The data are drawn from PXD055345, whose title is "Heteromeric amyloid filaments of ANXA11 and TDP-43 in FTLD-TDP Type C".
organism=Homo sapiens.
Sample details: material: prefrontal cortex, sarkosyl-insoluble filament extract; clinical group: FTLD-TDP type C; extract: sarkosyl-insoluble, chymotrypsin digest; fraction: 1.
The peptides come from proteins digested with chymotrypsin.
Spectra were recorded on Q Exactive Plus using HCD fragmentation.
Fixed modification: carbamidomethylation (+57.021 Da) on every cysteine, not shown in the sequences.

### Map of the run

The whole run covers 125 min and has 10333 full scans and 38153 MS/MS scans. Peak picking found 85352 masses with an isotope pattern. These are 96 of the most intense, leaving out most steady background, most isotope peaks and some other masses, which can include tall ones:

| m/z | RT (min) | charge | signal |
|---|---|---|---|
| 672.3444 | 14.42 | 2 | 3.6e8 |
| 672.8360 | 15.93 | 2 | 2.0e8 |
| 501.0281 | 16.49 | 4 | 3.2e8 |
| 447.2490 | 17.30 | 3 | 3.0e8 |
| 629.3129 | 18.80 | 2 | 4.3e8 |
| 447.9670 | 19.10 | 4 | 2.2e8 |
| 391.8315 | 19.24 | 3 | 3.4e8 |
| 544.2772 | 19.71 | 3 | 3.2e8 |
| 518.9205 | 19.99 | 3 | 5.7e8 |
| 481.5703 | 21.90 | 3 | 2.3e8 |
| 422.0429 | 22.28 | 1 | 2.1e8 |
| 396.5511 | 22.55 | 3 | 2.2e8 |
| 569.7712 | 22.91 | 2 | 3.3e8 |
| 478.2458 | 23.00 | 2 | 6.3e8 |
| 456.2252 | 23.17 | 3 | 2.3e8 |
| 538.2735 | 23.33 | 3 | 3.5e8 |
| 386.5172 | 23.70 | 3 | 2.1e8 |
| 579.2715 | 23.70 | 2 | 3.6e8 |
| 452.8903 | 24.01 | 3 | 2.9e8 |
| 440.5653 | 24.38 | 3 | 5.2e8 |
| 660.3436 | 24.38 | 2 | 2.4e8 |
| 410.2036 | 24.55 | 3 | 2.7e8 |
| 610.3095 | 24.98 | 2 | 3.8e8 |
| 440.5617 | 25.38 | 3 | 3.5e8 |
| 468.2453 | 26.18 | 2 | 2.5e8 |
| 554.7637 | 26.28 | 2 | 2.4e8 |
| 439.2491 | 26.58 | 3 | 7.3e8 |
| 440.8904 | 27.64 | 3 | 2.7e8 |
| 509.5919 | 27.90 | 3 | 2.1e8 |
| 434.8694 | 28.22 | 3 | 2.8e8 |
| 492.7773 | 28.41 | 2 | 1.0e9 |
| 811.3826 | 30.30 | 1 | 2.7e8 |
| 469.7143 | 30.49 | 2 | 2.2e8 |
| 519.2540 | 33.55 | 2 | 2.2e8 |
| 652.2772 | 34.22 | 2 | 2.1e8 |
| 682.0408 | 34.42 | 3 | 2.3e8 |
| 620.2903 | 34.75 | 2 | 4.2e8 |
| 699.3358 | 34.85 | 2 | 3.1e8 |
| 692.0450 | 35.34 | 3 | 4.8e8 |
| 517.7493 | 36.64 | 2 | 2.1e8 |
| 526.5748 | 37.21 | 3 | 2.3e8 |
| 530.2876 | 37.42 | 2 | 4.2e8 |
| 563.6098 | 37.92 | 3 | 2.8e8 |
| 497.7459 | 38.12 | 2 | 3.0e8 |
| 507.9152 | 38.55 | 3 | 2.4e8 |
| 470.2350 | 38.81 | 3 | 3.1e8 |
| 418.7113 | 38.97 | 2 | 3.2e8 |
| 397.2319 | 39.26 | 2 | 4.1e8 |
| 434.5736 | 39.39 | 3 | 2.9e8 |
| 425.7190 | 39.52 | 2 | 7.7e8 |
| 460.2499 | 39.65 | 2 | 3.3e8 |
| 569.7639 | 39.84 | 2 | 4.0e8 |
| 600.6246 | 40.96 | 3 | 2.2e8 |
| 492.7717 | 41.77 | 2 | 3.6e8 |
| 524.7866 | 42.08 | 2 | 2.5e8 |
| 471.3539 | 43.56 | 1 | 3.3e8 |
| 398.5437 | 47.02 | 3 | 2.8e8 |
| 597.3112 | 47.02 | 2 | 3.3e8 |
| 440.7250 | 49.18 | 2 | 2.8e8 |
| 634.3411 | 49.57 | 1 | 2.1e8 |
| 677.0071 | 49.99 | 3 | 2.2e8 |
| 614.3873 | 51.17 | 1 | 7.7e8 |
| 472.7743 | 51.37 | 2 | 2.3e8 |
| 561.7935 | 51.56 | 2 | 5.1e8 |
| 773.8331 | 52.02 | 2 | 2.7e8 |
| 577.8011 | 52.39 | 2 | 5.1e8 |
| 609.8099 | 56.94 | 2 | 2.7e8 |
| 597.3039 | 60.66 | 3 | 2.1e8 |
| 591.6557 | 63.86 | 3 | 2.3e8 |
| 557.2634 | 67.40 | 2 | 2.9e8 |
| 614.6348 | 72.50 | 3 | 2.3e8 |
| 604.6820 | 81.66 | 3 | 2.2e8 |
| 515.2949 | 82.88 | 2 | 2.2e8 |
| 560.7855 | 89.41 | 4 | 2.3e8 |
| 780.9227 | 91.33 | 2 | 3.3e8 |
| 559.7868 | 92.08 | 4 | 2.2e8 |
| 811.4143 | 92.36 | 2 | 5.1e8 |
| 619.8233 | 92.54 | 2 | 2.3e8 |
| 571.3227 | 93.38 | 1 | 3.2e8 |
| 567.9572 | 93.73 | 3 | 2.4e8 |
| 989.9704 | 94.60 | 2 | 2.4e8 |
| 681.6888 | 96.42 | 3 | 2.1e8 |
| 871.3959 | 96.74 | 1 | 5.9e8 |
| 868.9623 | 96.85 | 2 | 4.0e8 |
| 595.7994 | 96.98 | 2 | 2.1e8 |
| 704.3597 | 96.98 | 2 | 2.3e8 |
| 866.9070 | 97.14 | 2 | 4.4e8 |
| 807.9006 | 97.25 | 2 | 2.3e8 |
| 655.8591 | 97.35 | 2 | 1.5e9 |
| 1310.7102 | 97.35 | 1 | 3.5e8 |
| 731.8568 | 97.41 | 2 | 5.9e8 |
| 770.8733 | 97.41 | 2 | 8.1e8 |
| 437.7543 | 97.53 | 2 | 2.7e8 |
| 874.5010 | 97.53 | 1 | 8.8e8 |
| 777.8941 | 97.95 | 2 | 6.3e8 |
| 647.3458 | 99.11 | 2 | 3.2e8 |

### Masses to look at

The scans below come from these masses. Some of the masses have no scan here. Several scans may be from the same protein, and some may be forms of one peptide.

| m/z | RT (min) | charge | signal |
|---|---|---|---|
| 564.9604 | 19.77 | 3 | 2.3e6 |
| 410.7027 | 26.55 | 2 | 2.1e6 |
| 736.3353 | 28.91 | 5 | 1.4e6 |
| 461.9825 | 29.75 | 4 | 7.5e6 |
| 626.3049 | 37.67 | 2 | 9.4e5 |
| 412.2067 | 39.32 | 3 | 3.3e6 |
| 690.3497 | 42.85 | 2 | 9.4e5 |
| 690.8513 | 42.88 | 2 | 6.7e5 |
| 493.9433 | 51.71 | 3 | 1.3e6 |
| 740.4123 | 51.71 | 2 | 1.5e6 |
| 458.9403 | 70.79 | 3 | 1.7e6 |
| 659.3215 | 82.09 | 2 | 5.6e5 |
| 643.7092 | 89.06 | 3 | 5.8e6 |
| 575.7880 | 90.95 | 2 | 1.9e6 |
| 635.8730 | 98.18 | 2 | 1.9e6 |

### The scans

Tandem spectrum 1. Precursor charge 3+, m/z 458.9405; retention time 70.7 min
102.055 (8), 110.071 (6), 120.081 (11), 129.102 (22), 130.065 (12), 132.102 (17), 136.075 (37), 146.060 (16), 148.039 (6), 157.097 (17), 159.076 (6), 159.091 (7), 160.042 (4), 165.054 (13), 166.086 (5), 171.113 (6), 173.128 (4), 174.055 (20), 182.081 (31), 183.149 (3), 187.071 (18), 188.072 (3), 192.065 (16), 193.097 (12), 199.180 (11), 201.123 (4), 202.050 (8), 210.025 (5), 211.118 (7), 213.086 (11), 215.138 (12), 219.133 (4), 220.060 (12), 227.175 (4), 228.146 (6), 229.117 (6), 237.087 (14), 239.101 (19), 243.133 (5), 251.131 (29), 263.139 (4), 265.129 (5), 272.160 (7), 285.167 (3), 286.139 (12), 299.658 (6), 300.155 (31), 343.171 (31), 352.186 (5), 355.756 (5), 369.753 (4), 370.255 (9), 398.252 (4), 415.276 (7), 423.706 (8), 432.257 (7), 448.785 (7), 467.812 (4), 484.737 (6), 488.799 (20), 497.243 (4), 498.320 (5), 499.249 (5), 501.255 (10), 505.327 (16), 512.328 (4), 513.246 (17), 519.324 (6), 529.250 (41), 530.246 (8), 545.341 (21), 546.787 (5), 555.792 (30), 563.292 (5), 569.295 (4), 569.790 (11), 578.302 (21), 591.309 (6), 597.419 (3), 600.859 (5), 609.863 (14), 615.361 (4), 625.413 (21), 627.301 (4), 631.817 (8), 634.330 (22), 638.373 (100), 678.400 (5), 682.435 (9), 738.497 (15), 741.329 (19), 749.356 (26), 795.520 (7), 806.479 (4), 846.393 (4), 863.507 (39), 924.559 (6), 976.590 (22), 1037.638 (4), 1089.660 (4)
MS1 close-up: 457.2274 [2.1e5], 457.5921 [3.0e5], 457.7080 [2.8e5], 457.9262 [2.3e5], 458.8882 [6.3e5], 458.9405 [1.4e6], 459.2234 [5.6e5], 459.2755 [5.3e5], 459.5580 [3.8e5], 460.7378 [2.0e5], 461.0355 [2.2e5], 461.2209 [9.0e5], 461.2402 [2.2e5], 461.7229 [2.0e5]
Fragment assignments: y1 182.081, y2 239.101, y3 352.186, y7 806.479, y8 863.507, y8²⁺ 432.257, y9 976.590, y9²⁺ 488.799, y10²⁺ 545.341, y11²⁺ 609.863, y12²⁺ 638.373, b2 157.097, b3 286.139, y11-H2O²⁺ 600.859, a2 129.102, internal GEI 300.155, E immonium 102.055, Y immonium 136.075
Possible sequences:
1. VGEIIGKRGIIGY, probability 0.99

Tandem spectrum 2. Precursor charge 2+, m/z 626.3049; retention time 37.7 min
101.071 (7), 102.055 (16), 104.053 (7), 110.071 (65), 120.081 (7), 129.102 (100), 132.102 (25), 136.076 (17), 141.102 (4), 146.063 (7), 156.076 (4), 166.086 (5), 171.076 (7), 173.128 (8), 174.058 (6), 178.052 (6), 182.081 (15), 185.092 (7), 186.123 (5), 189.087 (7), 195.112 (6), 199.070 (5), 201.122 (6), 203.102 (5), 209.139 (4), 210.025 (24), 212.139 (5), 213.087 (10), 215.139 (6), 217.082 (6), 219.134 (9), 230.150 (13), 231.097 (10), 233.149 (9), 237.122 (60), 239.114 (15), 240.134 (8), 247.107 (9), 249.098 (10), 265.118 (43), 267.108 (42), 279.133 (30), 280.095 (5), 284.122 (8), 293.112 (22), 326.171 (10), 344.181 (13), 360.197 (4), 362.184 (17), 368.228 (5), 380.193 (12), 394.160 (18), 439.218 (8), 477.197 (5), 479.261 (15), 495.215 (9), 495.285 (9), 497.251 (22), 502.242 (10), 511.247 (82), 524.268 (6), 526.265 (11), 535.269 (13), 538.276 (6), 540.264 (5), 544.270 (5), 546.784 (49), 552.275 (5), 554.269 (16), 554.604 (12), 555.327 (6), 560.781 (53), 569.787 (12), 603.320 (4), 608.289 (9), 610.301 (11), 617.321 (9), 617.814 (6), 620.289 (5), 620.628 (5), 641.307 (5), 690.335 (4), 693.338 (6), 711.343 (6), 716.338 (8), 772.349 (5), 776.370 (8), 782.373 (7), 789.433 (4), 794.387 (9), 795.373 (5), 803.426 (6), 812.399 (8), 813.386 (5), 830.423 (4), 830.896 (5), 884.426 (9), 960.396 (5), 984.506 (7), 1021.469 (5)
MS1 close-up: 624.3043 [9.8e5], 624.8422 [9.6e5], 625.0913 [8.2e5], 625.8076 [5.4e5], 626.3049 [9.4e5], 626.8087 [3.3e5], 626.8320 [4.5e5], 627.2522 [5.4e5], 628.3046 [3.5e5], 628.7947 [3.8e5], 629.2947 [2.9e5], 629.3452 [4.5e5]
Fragment assignments: y1 182.081, y3 439.218, y4 540.264, y5 641.307, y6 772.349, y8 984.506, b2 267.108, b3 380.193, b4 479.261, b5 610.301, b6 711.343, b7 812.399, b9²⁺ 535.269, y2-H2O 293.112, b2-H2O 249.098, b3-H2O 362.184, b6-H2O 693.338, b7-H2O 794.387, b9-H2O²⁺ 526.265, a2 239.114, E immonium 102.055, M immonium 104.053, H immonium 110.071, Y immonium 136.076
Possible sequences:
1. HELVMTTKEY at M+1, probability 0.90

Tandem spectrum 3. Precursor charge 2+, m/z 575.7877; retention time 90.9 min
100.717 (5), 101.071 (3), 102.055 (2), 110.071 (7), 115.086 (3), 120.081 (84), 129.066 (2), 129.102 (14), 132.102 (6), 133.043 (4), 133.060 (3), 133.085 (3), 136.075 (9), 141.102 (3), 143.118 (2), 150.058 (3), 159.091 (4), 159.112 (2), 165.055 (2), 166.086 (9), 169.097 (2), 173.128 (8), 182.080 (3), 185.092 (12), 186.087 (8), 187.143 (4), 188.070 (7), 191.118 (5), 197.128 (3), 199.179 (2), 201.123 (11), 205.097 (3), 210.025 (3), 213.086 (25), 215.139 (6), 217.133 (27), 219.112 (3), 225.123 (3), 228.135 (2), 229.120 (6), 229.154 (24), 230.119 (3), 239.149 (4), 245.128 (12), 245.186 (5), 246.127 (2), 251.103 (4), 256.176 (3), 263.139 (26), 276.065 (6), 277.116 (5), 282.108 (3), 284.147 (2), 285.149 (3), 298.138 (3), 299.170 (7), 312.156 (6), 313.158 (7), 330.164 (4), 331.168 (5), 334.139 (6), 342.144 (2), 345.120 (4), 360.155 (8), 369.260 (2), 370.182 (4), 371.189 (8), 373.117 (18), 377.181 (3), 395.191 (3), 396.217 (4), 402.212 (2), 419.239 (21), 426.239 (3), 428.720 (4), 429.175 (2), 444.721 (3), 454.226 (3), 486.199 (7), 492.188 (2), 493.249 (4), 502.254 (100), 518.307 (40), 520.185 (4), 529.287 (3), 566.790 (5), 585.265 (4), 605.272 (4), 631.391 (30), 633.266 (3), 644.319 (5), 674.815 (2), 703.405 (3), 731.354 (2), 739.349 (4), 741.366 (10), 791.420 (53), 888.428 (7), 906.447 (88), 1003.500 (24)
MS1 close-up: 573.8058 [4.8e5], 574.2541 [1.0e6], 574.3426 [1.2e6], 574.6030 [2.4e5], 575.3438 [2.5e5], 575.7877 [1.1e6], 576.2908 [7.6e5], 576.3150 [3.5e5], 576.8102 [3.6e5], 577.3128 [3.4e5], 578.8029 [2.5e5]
Fragment assignments: y1 166.086, y2 263.139, y3 419.239, y4 518.307, y5 631.391, y6 791.420, y6²⁺ 396.217, y7 906.447, y8 1003.500, y8²⁺ 502.254, b2 245.128, b3 360.155, b4 520.185, b5 633.266, b7²⁺ 444.721, b8²⁺ 493.249, y3-NH3 402.212, b3-H2O 342.144, a2 217.133, a4 492.188, a5 605.272, internal PD-CO 185.092, internal PD 213.086, internal VR 256.176, internal DC 276.065, internal IVR 369.260, internal PDC 373.117, internal PDCI 486.199, internal CIVR 529.287, internal PDCIV 585.265, internal PDCIVR 741.366, F immonium 120.081, C(cam) immonium 133.043
Possible sequences:
1. FPDCIVRPF, probability 0.99

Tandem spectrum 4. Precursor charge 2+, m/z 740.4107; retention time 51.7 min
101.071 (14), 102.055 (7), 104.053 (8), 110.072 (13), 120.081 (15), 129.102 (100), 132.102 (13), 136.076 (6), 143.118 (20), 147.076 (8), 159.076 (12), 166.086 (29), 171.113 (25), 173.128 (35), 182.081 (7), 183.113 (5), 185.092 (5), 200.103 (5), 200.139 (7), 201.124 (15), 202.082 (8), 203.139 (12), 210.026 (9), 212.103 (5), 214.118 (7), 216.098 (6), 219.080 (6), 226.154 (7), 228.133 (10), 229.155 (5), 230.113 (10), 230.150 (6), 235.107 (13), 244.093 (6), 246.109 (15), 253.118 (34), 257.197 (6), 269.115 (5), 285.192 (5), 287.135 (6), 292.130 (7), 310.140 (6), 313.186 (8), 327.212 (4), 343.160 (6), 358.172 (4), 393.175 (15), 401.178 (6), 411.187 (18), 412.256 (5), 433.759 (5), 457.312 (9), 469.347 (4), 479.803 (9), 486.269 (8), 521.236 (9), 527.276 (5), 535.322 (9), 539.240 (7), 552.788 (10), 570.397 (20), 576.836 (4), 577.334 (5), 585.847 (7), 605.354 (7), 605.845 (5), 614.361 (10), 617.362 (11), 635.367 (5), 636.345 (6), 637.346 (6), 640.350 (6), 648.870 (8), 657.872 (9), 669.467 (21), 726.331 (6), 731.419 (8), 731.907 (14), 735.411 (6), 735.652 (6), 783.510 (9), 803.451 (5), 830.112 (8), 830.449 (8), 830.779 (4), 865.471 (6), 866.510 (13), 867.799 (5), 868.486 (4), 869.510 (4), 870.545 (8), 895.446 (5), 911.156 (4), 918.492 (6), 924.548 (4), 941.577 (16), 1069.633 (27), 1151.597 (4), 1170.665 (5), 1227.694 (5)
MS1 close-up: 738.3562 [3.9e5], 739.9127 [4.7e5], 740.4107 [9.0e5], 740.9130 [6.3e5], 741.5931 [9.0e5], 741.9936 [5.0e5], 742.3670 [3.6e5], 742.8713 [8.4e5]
Fragment assignments: y1 166.086, y2 253.118, y3 310.140, y4 411.187, y5 539.240, y11 1151.597, y12²⁺ 640.350, b2 201.124, b4 457.312, b5 570.397, b6 669.467, b7 783.510, b8 870.545, b9 941.577, b10 1069.633, b10²⁺ 535.322, b11²⁺ 585.847, b12 1227.694, b12²⁺ 614.361, b13²⁺ 657.872, y2-H2O 235.107, y3-H2O 292.130, y4-H2O 393.175, y5-H2O 521.236, b2-H2O 183.113, b9-NH3 924.548, b11-H2O²⁺ 576.836, b11-NH3²⁺ 577.334, b12-H2O²⁺ 605.354, b12-NH3²⁺ 605.845, b13-H2O²⁺ 648.870, a2 173.128, precursor-NH3²⁺ 731.907, internal SA 159.076, internal AQ 200.103, internal NS 202.082, internal QT-H2O 212.103, internal VN 214.118, internal QT 230.113, internal TGS 246.109, internal KK 257.197, internal SAQ 287.135, internal AQTG 358.172, internal NSAQ 401.178, internal KKIV 469.347, Q immonium 101.071, F immonium 120.081
Possible sequences:
1. SLKKIVNSAQTGSF, probability 0.99

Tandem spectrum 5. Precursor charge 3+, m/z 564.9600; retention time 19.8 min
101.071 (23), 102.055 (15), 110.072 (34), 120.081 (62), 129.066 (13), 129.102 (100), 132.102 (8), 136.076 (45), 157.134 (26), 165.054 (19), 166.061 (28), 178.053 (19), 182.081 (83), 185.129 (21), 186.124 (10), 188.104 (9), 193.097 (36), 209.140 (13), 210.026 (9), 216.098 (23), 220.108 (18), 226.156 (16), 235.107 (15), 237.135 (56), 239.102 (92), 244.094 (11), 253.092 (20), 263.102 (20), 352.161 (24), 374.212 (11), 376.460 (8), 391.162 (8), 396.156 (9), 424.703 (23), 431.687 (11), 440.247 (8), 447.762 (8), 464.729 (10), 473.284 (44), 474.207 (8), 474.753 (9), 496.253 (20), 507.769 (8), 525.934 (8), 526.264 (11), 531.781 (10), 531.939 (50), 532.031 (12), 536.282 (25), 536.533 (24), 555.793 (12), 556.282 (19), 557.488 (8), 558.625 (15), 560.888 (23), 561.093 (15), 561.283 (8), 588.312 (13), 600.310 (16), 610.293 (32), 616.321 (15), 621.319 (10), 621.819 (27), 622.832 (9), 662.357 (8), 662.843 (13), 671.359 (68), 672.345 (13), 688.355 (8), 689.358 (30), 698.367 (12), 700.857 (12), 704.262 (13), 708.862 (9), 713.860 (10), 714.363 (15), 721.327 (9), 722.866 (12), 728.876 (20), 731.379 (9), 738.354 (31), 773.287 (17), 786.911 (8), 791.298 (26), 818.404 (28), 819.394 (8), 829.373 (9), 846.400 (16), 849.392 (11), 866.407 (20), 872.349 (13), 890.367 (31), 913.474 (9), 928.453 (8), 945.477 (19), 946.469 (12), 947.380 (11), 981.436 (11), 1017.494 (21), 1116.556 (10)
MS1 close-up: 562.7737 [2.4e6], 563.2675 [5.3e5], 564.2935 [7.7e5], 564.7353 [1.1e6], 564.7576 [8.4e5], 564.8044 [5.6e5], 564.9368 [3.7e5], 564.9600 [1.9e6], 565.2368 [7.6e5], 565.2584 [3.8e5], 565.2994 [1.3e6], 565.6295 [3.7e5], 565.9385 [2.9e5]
Fragment assignments: y3 374.212, y4 473.284, y5 588.312, y6 689.358, y7 818.404, y8 946.469, y9 1017.494, y10 1116.556, y11²⁺ 622.832, y12²⁺ 671.359, y13²⁺ 728.876, y14³⁺ 531.939, b2 237.135, b3 352.161, y1-H2O 129.066, y8-H2O 928.453, y8-H2O²⁺ 464.729, y12-H2O²⁺ 662.357, y12-NH3²⁺ 662.843, a2 209.140, internal DPKV 440.247, Q immonium 101.071, E immonium 102.055, H immonium 110.072
Possible sequences:
1. VHDPKVAQETDVRAQ, probability 0.99

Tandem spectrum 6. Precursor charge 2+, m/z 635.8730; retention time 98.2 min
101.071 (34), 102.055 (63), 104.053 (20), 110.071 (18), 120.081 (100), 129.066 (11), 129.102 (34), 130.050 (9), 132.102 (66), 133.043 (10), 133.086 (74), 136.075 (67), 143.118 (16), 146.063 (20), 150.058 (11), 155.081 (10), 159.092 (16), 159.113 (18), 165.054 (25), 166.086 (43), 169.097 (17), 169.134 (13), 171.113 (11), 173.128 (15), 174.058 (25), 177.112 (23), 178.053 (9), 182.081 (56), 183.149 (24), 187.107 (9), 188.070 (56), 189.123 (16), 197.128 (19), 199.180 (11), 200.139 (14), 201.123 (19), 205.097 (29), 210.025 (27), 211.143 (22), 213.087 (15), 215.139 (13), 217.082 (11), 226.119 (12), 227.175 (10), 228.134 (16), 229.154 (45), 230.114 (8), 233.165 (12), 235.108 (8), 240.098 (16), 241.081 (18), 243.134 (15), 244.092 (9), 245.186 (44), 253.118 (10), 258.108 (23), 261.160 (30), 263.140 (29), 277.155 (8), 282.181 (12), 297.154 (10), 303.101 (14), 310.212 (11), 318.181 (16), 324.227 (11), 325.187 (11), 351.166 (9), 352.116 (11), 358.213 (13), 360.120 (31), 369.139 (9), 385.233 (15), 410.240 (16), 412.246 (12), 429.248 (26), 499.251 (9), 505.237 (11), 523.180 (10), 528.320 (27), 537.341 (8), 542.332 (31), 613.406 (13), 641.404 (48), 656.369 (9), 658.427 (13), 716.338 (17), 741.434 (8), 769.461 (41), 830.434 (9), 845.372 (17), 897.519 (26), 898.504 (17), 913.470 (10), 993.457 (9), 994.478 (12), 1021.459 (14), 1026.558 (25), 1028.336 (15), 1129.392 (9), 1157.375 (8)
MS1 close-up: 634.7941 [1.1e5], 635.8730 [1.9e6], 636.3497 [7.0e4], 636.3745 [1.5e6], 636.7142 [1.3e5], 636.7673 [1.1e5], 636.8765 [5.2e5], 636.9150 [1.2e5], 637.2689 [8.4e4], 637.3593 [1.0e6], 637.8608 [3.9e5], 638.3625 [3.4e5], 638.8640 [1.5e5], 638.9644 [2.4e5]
Fragment assignments: y1 132.102, y2 245.186, b2 211.143, b3 324.227, b5 542.332, b6 641.404, b7 769.461, b8 897.519, b9 1026.558, y2-H2O 227.175, a2 183.149, a6 613.406, internal FAV 318.181, internal PIF 358.213, internal PIFA 429.248, internal QQEL 499.251, internal PIFAV 528.320, Q immonium 101.071, E immonium 102.055, F immonium 120.081
Possible sequences:
1. LPIFAVQQELL, probability 0.99

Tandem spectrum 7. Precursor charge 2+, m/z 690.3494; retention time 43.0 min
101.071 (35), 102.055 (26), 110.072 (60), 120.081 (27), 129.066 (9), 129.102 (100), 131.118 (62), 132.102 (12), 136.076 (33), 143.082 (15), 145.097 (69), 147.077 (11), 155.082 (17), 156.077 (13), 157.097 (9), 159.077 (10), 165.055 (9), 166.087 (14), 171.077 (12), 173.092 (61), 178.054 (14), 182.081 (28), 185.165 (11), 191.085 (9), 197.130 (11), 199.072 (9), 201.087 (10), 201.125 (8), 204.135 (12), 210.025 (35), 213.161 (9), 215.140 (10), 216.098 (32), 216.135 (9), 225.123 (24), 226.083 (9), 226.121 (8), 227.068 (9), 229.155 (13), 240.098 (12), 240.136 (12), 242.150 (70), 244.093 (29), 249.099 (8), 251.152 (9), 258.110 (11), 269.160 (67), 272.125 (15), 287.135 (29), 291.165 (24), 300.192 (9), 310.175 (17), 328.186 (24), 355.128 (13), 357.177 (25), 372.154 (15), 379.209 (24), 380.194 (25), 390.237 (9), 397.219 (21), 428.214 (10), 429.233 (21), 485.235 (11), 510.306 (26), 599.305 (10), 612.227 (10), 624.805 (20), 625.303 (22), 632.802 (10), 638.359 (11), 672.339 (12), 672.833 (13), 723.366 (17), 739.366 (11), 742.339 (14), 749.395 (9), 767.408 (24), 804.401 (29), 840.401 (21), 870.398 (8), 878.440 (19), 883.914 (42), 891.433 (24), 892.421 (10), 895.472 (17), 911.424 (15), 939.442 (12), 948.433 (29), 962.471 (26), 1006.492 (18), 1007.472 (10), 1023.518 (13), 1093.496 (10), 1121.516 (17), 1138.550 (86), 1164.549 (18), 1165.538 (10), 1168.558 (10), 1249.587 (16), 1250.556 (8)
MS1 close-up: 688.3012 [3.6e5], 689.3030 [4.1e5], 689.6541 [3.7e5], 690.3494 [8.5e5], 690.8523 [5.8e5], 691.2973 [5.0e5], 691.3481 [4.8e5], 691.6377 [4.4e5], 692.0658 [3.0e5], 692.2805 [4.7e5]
Fragment assignments: y1 132.102, y2 269.160, y3 397.219, y4 510.306, y5 638.359, y6 767.408, y7 895.472, y8 1023.518, y9 1138.550, b2 242.150, b3 357.177, b4 485.235, b6 742.339, b7 870.398, b10²⁺ 624.805, y2-H2O 251.152, y3-H2O 379.209, y3-NH3 380.194, y6-H2O 749.395, y7-NH3 878.440, y8-NH3 1006.492, y9-NH3 1121.516, y10-NH3 1249.587, y10-NH3²⁺ 625.303, b2-NH3 225.123, internal QDQ 372.154, Q immonium 101.071, E immonium 102.055, H immonium 110.072
Possible sequences:
1. IQDQQEQIQHL, probability 0.99

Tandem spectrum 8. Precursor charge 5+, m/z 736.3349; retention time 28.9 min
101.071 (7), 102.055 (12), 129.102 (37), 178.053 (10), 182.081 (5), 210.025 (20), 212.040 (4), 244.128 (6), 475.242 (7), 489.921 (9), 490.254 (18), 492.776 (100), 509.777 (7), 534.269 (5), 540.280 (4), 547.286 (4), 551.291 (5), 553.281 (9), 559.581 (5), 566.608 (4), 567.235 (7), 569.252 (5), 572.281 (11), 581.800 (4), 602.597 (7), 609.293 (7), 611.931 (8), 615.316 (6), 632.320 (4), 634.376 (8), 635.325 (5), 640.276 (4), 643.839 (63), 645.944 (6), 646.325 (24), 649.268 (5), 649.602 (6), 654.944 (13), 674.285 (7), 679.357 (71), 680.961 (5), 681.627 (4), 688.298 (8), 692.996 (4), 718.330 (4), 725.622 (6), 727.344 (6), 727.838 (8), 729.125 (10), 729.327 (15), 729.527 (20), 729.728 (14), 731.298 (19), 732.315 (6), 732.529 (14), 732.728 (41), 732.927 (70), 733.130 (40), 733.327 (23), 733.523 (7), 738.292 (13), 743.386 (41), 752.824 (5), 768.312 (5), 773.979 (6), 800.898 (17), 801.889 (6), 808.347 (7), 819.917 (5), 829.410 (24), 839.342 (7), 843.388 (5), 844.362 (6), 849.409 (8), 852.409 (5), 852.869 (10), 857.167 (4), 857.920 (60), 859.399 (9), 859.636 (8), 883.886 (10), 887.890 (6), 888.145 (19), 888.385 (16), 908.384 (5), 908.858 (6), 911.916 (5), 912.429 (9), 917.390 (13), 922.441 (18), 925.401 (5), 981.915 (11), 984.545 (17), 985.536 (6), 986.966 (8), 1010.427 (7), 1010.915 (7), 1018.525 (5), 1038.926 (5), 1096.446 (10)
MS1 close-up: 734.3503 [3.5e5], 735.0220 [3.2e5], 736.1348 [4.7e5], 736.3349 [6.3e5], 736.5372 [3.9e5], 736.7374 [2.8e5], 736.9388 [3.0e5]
Fragment assignments: y1 182.081, y3 475.242, y8²⁺ 551.291, y10²⁺ 643.839, y11²⁺ 679.357, y12²⁺ 743.386, y13²⁺ 800.898, y13³⁺ 534.269, y14²⁺ 829.410, y14³⁺ 553.281, y15²⁺ 857.920, y15³⁺ 572.281, y16²⁺ 922.441, y17²⁺ 986.966, y24³⁺ 925.401, b2 244.128, b5 688.298, b9²⁺ 567.235, b12²⁺ 752.824, b14²⁺ 852.869, b15²⁺ 917.390, b15³⁺ 611.931, b16²⁺ 981.915, b16³⁺ 654.944, b17²⁺ 1010.427, b18²⁺ 1038.926, b19²⁺ 1096.446, b19³⁺ 731.298, b20³⁺ 773.979, y10-NH3²⁺ 635.325, y15-NH3²⁺ 849.409, b14-NH3²⁺ 844.362, b15-H2O²⁺ 908.384, precursor-H2O⁵⁺ 732.529, precursor-NH3⁵⁺ 732.728, Q immonium 101.071, E immonium 102.055, precursor-NH3⁵⁺ isotope 732.927, precursor-NH3⁵⁺ 2nd isotope 733.130, precursor-NH3⁵⁺ 3rd isotope 733.327
Possible sequences:
1. KDWEESKDDQKDAEEEGGDQAGQNIRKDRHY at M+1, probability 0.99

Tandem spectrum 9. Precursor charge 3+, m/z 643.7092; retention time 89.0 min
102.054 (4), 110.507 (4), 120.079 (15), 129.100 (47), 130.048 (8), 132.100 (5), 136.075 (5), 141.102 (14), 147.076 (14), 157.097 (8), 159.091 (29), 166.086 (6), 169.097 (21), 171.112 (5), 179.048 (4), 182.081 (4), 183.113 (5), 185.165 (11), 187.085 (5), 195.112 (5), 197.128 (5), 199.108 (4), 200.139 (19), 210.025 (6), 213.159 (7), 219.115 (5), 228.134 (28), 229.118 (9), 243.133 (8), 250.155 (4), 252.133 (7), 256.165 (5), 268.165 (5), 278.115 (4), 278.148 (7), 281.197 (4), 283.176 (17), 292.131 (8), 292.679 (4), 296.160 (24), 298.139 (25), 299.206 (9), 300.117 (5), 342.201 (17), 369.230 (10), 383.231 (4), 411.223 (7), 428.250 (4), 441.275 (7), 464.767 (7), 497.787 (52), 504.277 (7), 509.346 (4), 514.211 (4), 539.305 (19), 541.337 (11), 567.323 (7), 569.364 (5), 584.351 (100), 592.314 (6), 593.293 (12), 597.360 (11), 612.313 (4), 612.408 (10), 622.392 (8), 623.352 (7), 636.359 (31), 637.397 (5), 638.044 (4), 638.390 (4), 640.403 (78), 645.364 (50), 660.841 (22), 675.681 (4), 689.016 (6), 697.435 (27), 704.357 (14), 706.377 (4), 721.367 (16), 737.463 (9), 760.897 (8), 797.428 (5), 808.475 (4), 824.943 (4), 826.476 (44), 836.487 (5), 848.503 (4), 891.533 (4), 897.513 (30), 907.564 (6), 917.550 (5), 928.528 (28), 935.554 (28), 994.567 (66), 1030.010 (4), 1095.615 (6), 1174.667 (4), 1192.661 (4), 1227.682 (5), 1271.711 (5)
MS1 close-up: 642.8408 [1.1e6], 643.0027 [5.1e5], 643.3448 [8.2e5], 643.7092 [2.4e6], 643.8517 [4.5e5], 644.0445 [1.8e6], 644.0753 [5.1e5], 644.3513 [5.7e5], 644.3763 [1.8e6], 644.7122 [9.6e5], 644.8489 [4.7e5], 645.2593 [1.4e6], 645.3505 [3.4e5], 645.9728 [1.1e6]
Fragment assignments: y1 147.076, y5 584.351, y5²⁺ 292.679, y6 697.435, y7 826.476, y8 897.513, y9 994.567, y9²⁺ 497.787, y10 1095.615, y11 1192.661, y12²⁺ 645.364, b2 200.139, b3 299.206, b4 428.250, b5 541.337, b6 640.403, b7²⁺ 369.230, b9 935.554, y1-NH3 130.048, y2-NH3 243.133, y5-NH3 567.323, y10-H2O²⁺ 539.305, y12-H2O 1271.711, y12-H2O²⁺ 636.359, b2-NH3 183.113, b3-H2O 281.197, b3-H2O²⁺ 141.102, b4-NH3 411.223, b6-H2O 622.392, b9-H2O 917.550, a6 612.408, a9 907.564, internal PA 169.097, internal PT-CO 171.112, internal LV-CO 185.165, internal PP 195.112, internal VP 197.128, internal PT 199.108, internal LV 213.159, internal VE 229.118, internal PPT-H2O 278.148, internal PPT 296.160, internal PAE 298.139, internal VEL 342.201, internal PPTPAE 593.293, E immonium 102.054
Possible sequences:
1. AKVELVPPTPAEIPRAIQ, probability 0.99

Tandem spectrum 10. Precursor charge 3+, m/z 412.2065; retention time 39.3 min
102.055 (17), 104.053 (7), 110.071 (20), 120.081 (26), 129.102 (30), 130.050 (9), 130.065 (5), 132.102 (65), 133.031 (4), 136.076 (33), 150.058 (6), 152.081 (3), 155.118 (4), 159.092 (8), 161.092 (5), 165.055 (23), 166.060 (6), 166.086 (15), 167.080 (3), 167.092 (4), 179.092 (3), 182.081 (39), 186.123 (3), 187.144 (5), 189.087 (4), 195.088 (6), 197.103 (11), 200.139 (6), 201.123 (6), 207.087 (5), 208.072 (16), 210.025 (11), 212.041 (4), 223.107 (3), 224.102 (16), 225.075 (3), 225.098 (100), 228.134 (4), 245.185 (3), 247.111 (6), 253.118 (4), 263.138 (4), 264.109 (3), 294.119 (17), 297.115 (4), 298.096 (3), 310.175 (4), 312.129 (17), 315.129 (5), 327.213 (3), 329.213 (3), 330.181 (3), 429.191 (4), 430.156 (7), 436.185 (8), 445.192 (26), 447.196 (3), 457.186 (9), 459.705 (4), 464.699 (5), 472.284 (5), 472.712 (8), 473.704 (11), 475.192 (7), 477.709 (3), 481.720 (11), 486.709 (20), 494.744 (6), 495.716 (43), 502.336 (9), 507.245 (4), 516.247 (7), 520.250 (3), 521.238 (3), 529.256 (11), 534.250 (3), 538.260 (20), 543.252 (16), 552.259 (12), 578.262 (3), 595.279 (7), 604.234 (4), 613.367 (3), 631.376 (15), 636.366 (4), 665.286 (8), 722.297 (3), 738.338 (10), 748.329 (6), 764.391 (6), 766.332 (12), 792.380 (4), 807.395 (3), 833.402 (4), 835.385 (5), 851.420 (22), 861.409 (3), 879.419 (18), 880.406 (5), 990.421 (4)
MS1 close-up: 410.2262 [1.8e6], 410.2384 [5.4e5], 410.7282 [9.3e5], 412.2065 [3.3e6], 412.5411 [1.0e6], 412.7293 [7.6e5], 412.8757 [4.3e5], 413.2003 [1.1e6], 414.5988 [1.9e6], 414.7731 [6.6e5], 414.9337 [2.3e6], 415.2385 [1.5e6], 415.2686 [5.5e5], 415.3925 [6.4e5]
Fragment assignments: y1 132.102, y2 245.185, y4 502.336, y5 631.376, b2 225.098, b3 312.129, b4 475.192, b5 604.234, b7²⁺ 445.192, b8 990.421, b8²⁺ 495.716, b9²⁺ 552.259, y5-H2O 613.367, b2-H2O 207.087, b3-H2O 294.119, b4-H2O 457.186, b7-H2O²⁺ 436.185, b8-H2O²⁺ 486.709, b9-H2O²⁺ 543.252, a2 197.103, a4 447.196, E immonium 102.055, H immonium 110.071, Y immonium 136.076
Possible sequences:
1. SHSYEERTLL, probability 0.99

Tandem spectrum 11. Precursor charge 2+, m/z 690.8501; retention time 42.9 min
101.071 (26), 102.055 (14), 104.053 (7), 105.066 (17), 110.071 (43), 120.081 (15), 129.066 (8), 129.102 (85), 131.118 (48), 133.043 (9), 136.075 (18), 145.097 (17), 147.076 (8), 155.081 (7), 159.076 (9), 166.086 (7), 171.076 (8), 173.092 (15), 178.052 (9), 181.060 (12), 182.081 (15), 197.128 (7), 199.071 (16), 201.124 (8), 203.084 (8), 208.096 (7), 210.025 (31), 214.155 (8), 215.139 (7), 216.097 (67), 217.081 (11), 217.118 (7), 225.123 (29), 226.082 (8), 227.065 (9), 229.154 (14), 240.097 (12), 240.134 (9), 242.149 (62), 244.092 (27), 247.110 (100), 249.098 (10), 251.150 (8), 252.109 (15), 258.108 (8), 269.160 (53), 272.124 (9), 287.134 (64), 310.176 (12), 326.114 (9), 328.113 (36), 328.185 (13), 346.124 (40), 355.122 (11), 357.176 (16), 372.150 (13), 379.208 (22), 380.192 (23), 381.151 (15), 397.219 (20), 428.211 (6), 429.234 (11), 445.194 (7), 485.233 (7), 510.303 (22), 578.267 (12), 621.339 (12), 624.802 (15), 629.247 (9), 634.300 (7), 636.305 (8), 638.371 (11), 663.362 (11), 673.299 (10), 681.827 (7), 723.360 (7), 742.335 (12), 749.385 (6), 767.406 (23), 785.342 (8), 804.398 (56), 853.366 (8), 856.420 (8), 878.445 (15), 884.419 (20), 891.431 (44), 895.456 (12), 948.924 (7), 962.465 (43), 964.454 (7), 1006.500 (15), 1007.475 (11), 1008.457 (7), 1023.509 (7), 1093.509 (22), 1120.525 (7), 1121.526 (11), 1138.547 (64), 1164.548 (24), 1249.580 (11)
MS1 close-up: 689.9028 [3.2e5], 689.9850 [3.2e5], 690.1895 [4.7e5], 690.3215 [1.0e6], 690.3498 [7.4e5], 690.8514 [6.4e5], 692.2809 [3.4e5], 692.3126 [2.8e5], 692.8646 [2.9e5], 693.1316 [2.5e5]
Fragment assignments: y2 269.160, y3 397.219, y4 510.303, y6 767.406, y7 895.456, y9 1138.547, b2 242.149, b3 357.176, b4 485.233, b6 742.335, b10²⁺ 624.802, y2-H2O 251.150, y3-H2O 379.208, y3-NH3 380.192, y5-NH3 621.339, y6-H2O 749.385, y7-NH3 878.445, y8-NH3 1006.500, y9-H2O 1120.525, y9-NH3 1121.526, y10-NH3 1249.580, b2-NH3 225.123, b7-NH3 853.366, a2 214.155, precursor-NH3²⁺ 681.827, internal QDQ 372.150, Q immonium 101.071, E immonium 102.055, H immonium 110.071
Possible sequences:
1. IQDQQEQIQHL at M+1, probability 0.99

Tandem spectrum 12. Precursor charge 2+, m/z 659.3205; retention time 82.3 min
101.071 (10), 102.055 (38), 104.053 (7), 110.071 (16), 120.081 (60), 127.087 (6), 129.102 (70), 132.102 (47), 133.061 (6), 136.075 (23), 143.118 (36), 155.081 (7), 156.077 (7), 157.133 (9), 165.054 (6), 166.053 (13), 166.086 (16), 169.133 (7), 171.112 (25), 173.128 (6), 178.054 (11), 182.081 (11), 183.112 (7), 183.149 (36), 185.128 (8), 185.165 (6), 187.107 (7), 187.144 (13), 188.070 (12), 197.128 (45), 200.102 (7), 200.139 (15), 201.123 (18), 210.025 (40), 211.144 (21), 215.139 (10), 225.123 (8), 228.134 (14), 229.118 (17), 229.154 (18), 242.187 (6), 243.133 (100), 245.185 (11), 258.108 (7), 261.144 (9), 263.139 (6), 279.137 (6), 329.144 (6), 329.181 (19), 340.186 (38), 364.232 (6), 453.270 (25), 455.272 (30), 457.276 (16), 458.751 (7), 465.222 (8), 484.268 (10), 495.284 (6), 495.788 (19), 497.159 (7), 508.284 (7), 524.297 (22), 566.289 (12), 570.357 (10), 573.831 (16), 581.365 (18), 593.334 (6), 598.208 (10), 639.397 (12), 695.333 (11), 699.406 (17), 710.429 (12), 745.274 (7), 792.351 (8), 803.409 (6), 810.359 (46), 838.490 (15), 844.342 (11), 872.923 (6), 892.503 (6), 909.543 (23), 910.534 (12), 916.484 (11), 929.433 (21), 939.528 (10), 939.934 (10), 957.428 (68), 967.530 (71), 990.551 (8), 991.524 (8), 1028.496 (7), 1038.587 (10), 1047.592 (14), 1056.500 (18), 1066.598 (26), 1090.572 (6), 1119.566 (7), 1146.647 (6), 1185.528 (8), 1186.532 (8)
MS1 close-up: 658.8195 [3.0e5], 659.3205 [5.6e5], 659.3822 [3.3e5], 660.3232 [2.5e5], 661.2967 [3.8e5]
Fragment assignments: y1 132.102, y2 261.144, b5 566.289, b6 695.333, b7 810.359, b8 957.428, b9 1056.500, b10 1185.528, y2-H2O 243.133, b7-H2O 792.351, a2 185.165, a8 929.433, a9 1028.496, internal HDED 497.159, E immonium 102.055, H immonium 110.071, F immonium 120.081, b10 isotope 1186.532
Possible sequences:
1. VITHDEDFVEL at M+1, probability 0.98

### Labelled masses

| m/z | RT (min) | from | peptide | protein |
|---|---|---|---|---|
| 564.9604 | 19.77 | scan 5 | VHDPKVAQETDVRAQ | RAD50 |
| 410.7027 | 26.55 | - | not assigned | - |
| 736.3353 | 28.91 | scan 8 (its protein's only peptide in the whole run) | KDWEESKDDQKDAEEEGGDQAGQNIRKDRHY at M+1 | DHX38 (rests on one peptide) |
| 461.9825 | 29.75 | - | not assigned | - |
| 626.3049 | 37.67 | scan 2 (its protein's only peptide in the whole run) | HELVMTTKEY at M+1 | DHX38 (rests on one peptide) |
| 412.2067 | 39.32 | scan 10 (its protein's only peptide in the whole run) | SHSYEERTLL | ZNF365 (rests on one peptide) |
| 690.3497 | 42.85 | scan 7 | IQDQQEQIQHL | RAD50 |
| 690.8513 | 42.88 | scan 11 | IQDQQEQIQHL at M+1 | RAD50 |
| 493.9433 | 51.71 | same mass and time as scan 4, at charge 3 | SLKKIVNSAQTGSF | ATP5MG |
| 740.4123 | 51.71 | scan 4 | SLKKIVNSAQTGSF | ATP5MG |
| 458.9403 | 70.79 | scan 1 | VGEIIGKRGIIGY | ATP5MG |
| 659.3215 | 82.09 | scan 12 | VITHDEDFVEL at M+1 | RAD50 |
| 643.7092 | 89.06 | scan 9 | AKVELVPPTPAEIPRAIQ | ATP5MG |
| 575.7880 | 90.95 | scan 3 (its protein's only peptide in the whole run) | FPDCIVRPF | MTPAP (rests on one peptide) |
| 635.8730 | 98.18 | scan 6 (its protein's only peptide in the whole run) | LPIFAVQQELL | DHX38 (rests on one peptide) |

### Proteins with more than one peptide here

- Scans 1, 4 and 9: 3 peptides of ATP synthase F(0) complex subunit g, mitochondrial (ATP5MG, O75964). These scans cover residues 34-65 and 89-101 of its 103 residues.
- Scans 2, 6 and 8: 3 peptides of Pre-mRNA-splicing factor ATP-dependent RNA helicase PRP16 (DHX38, Q92620). These scans cover residues 80-110, 532-542 and 1120-1129 of its 1227 residues.
- Scans 5, 7, 11 and 12: 3 peptides of DNA repair protein RAD50 (RAD50, Q92878). These scans cover residues 67-81, 853-863 and 1266-1276 of its 1312 residues.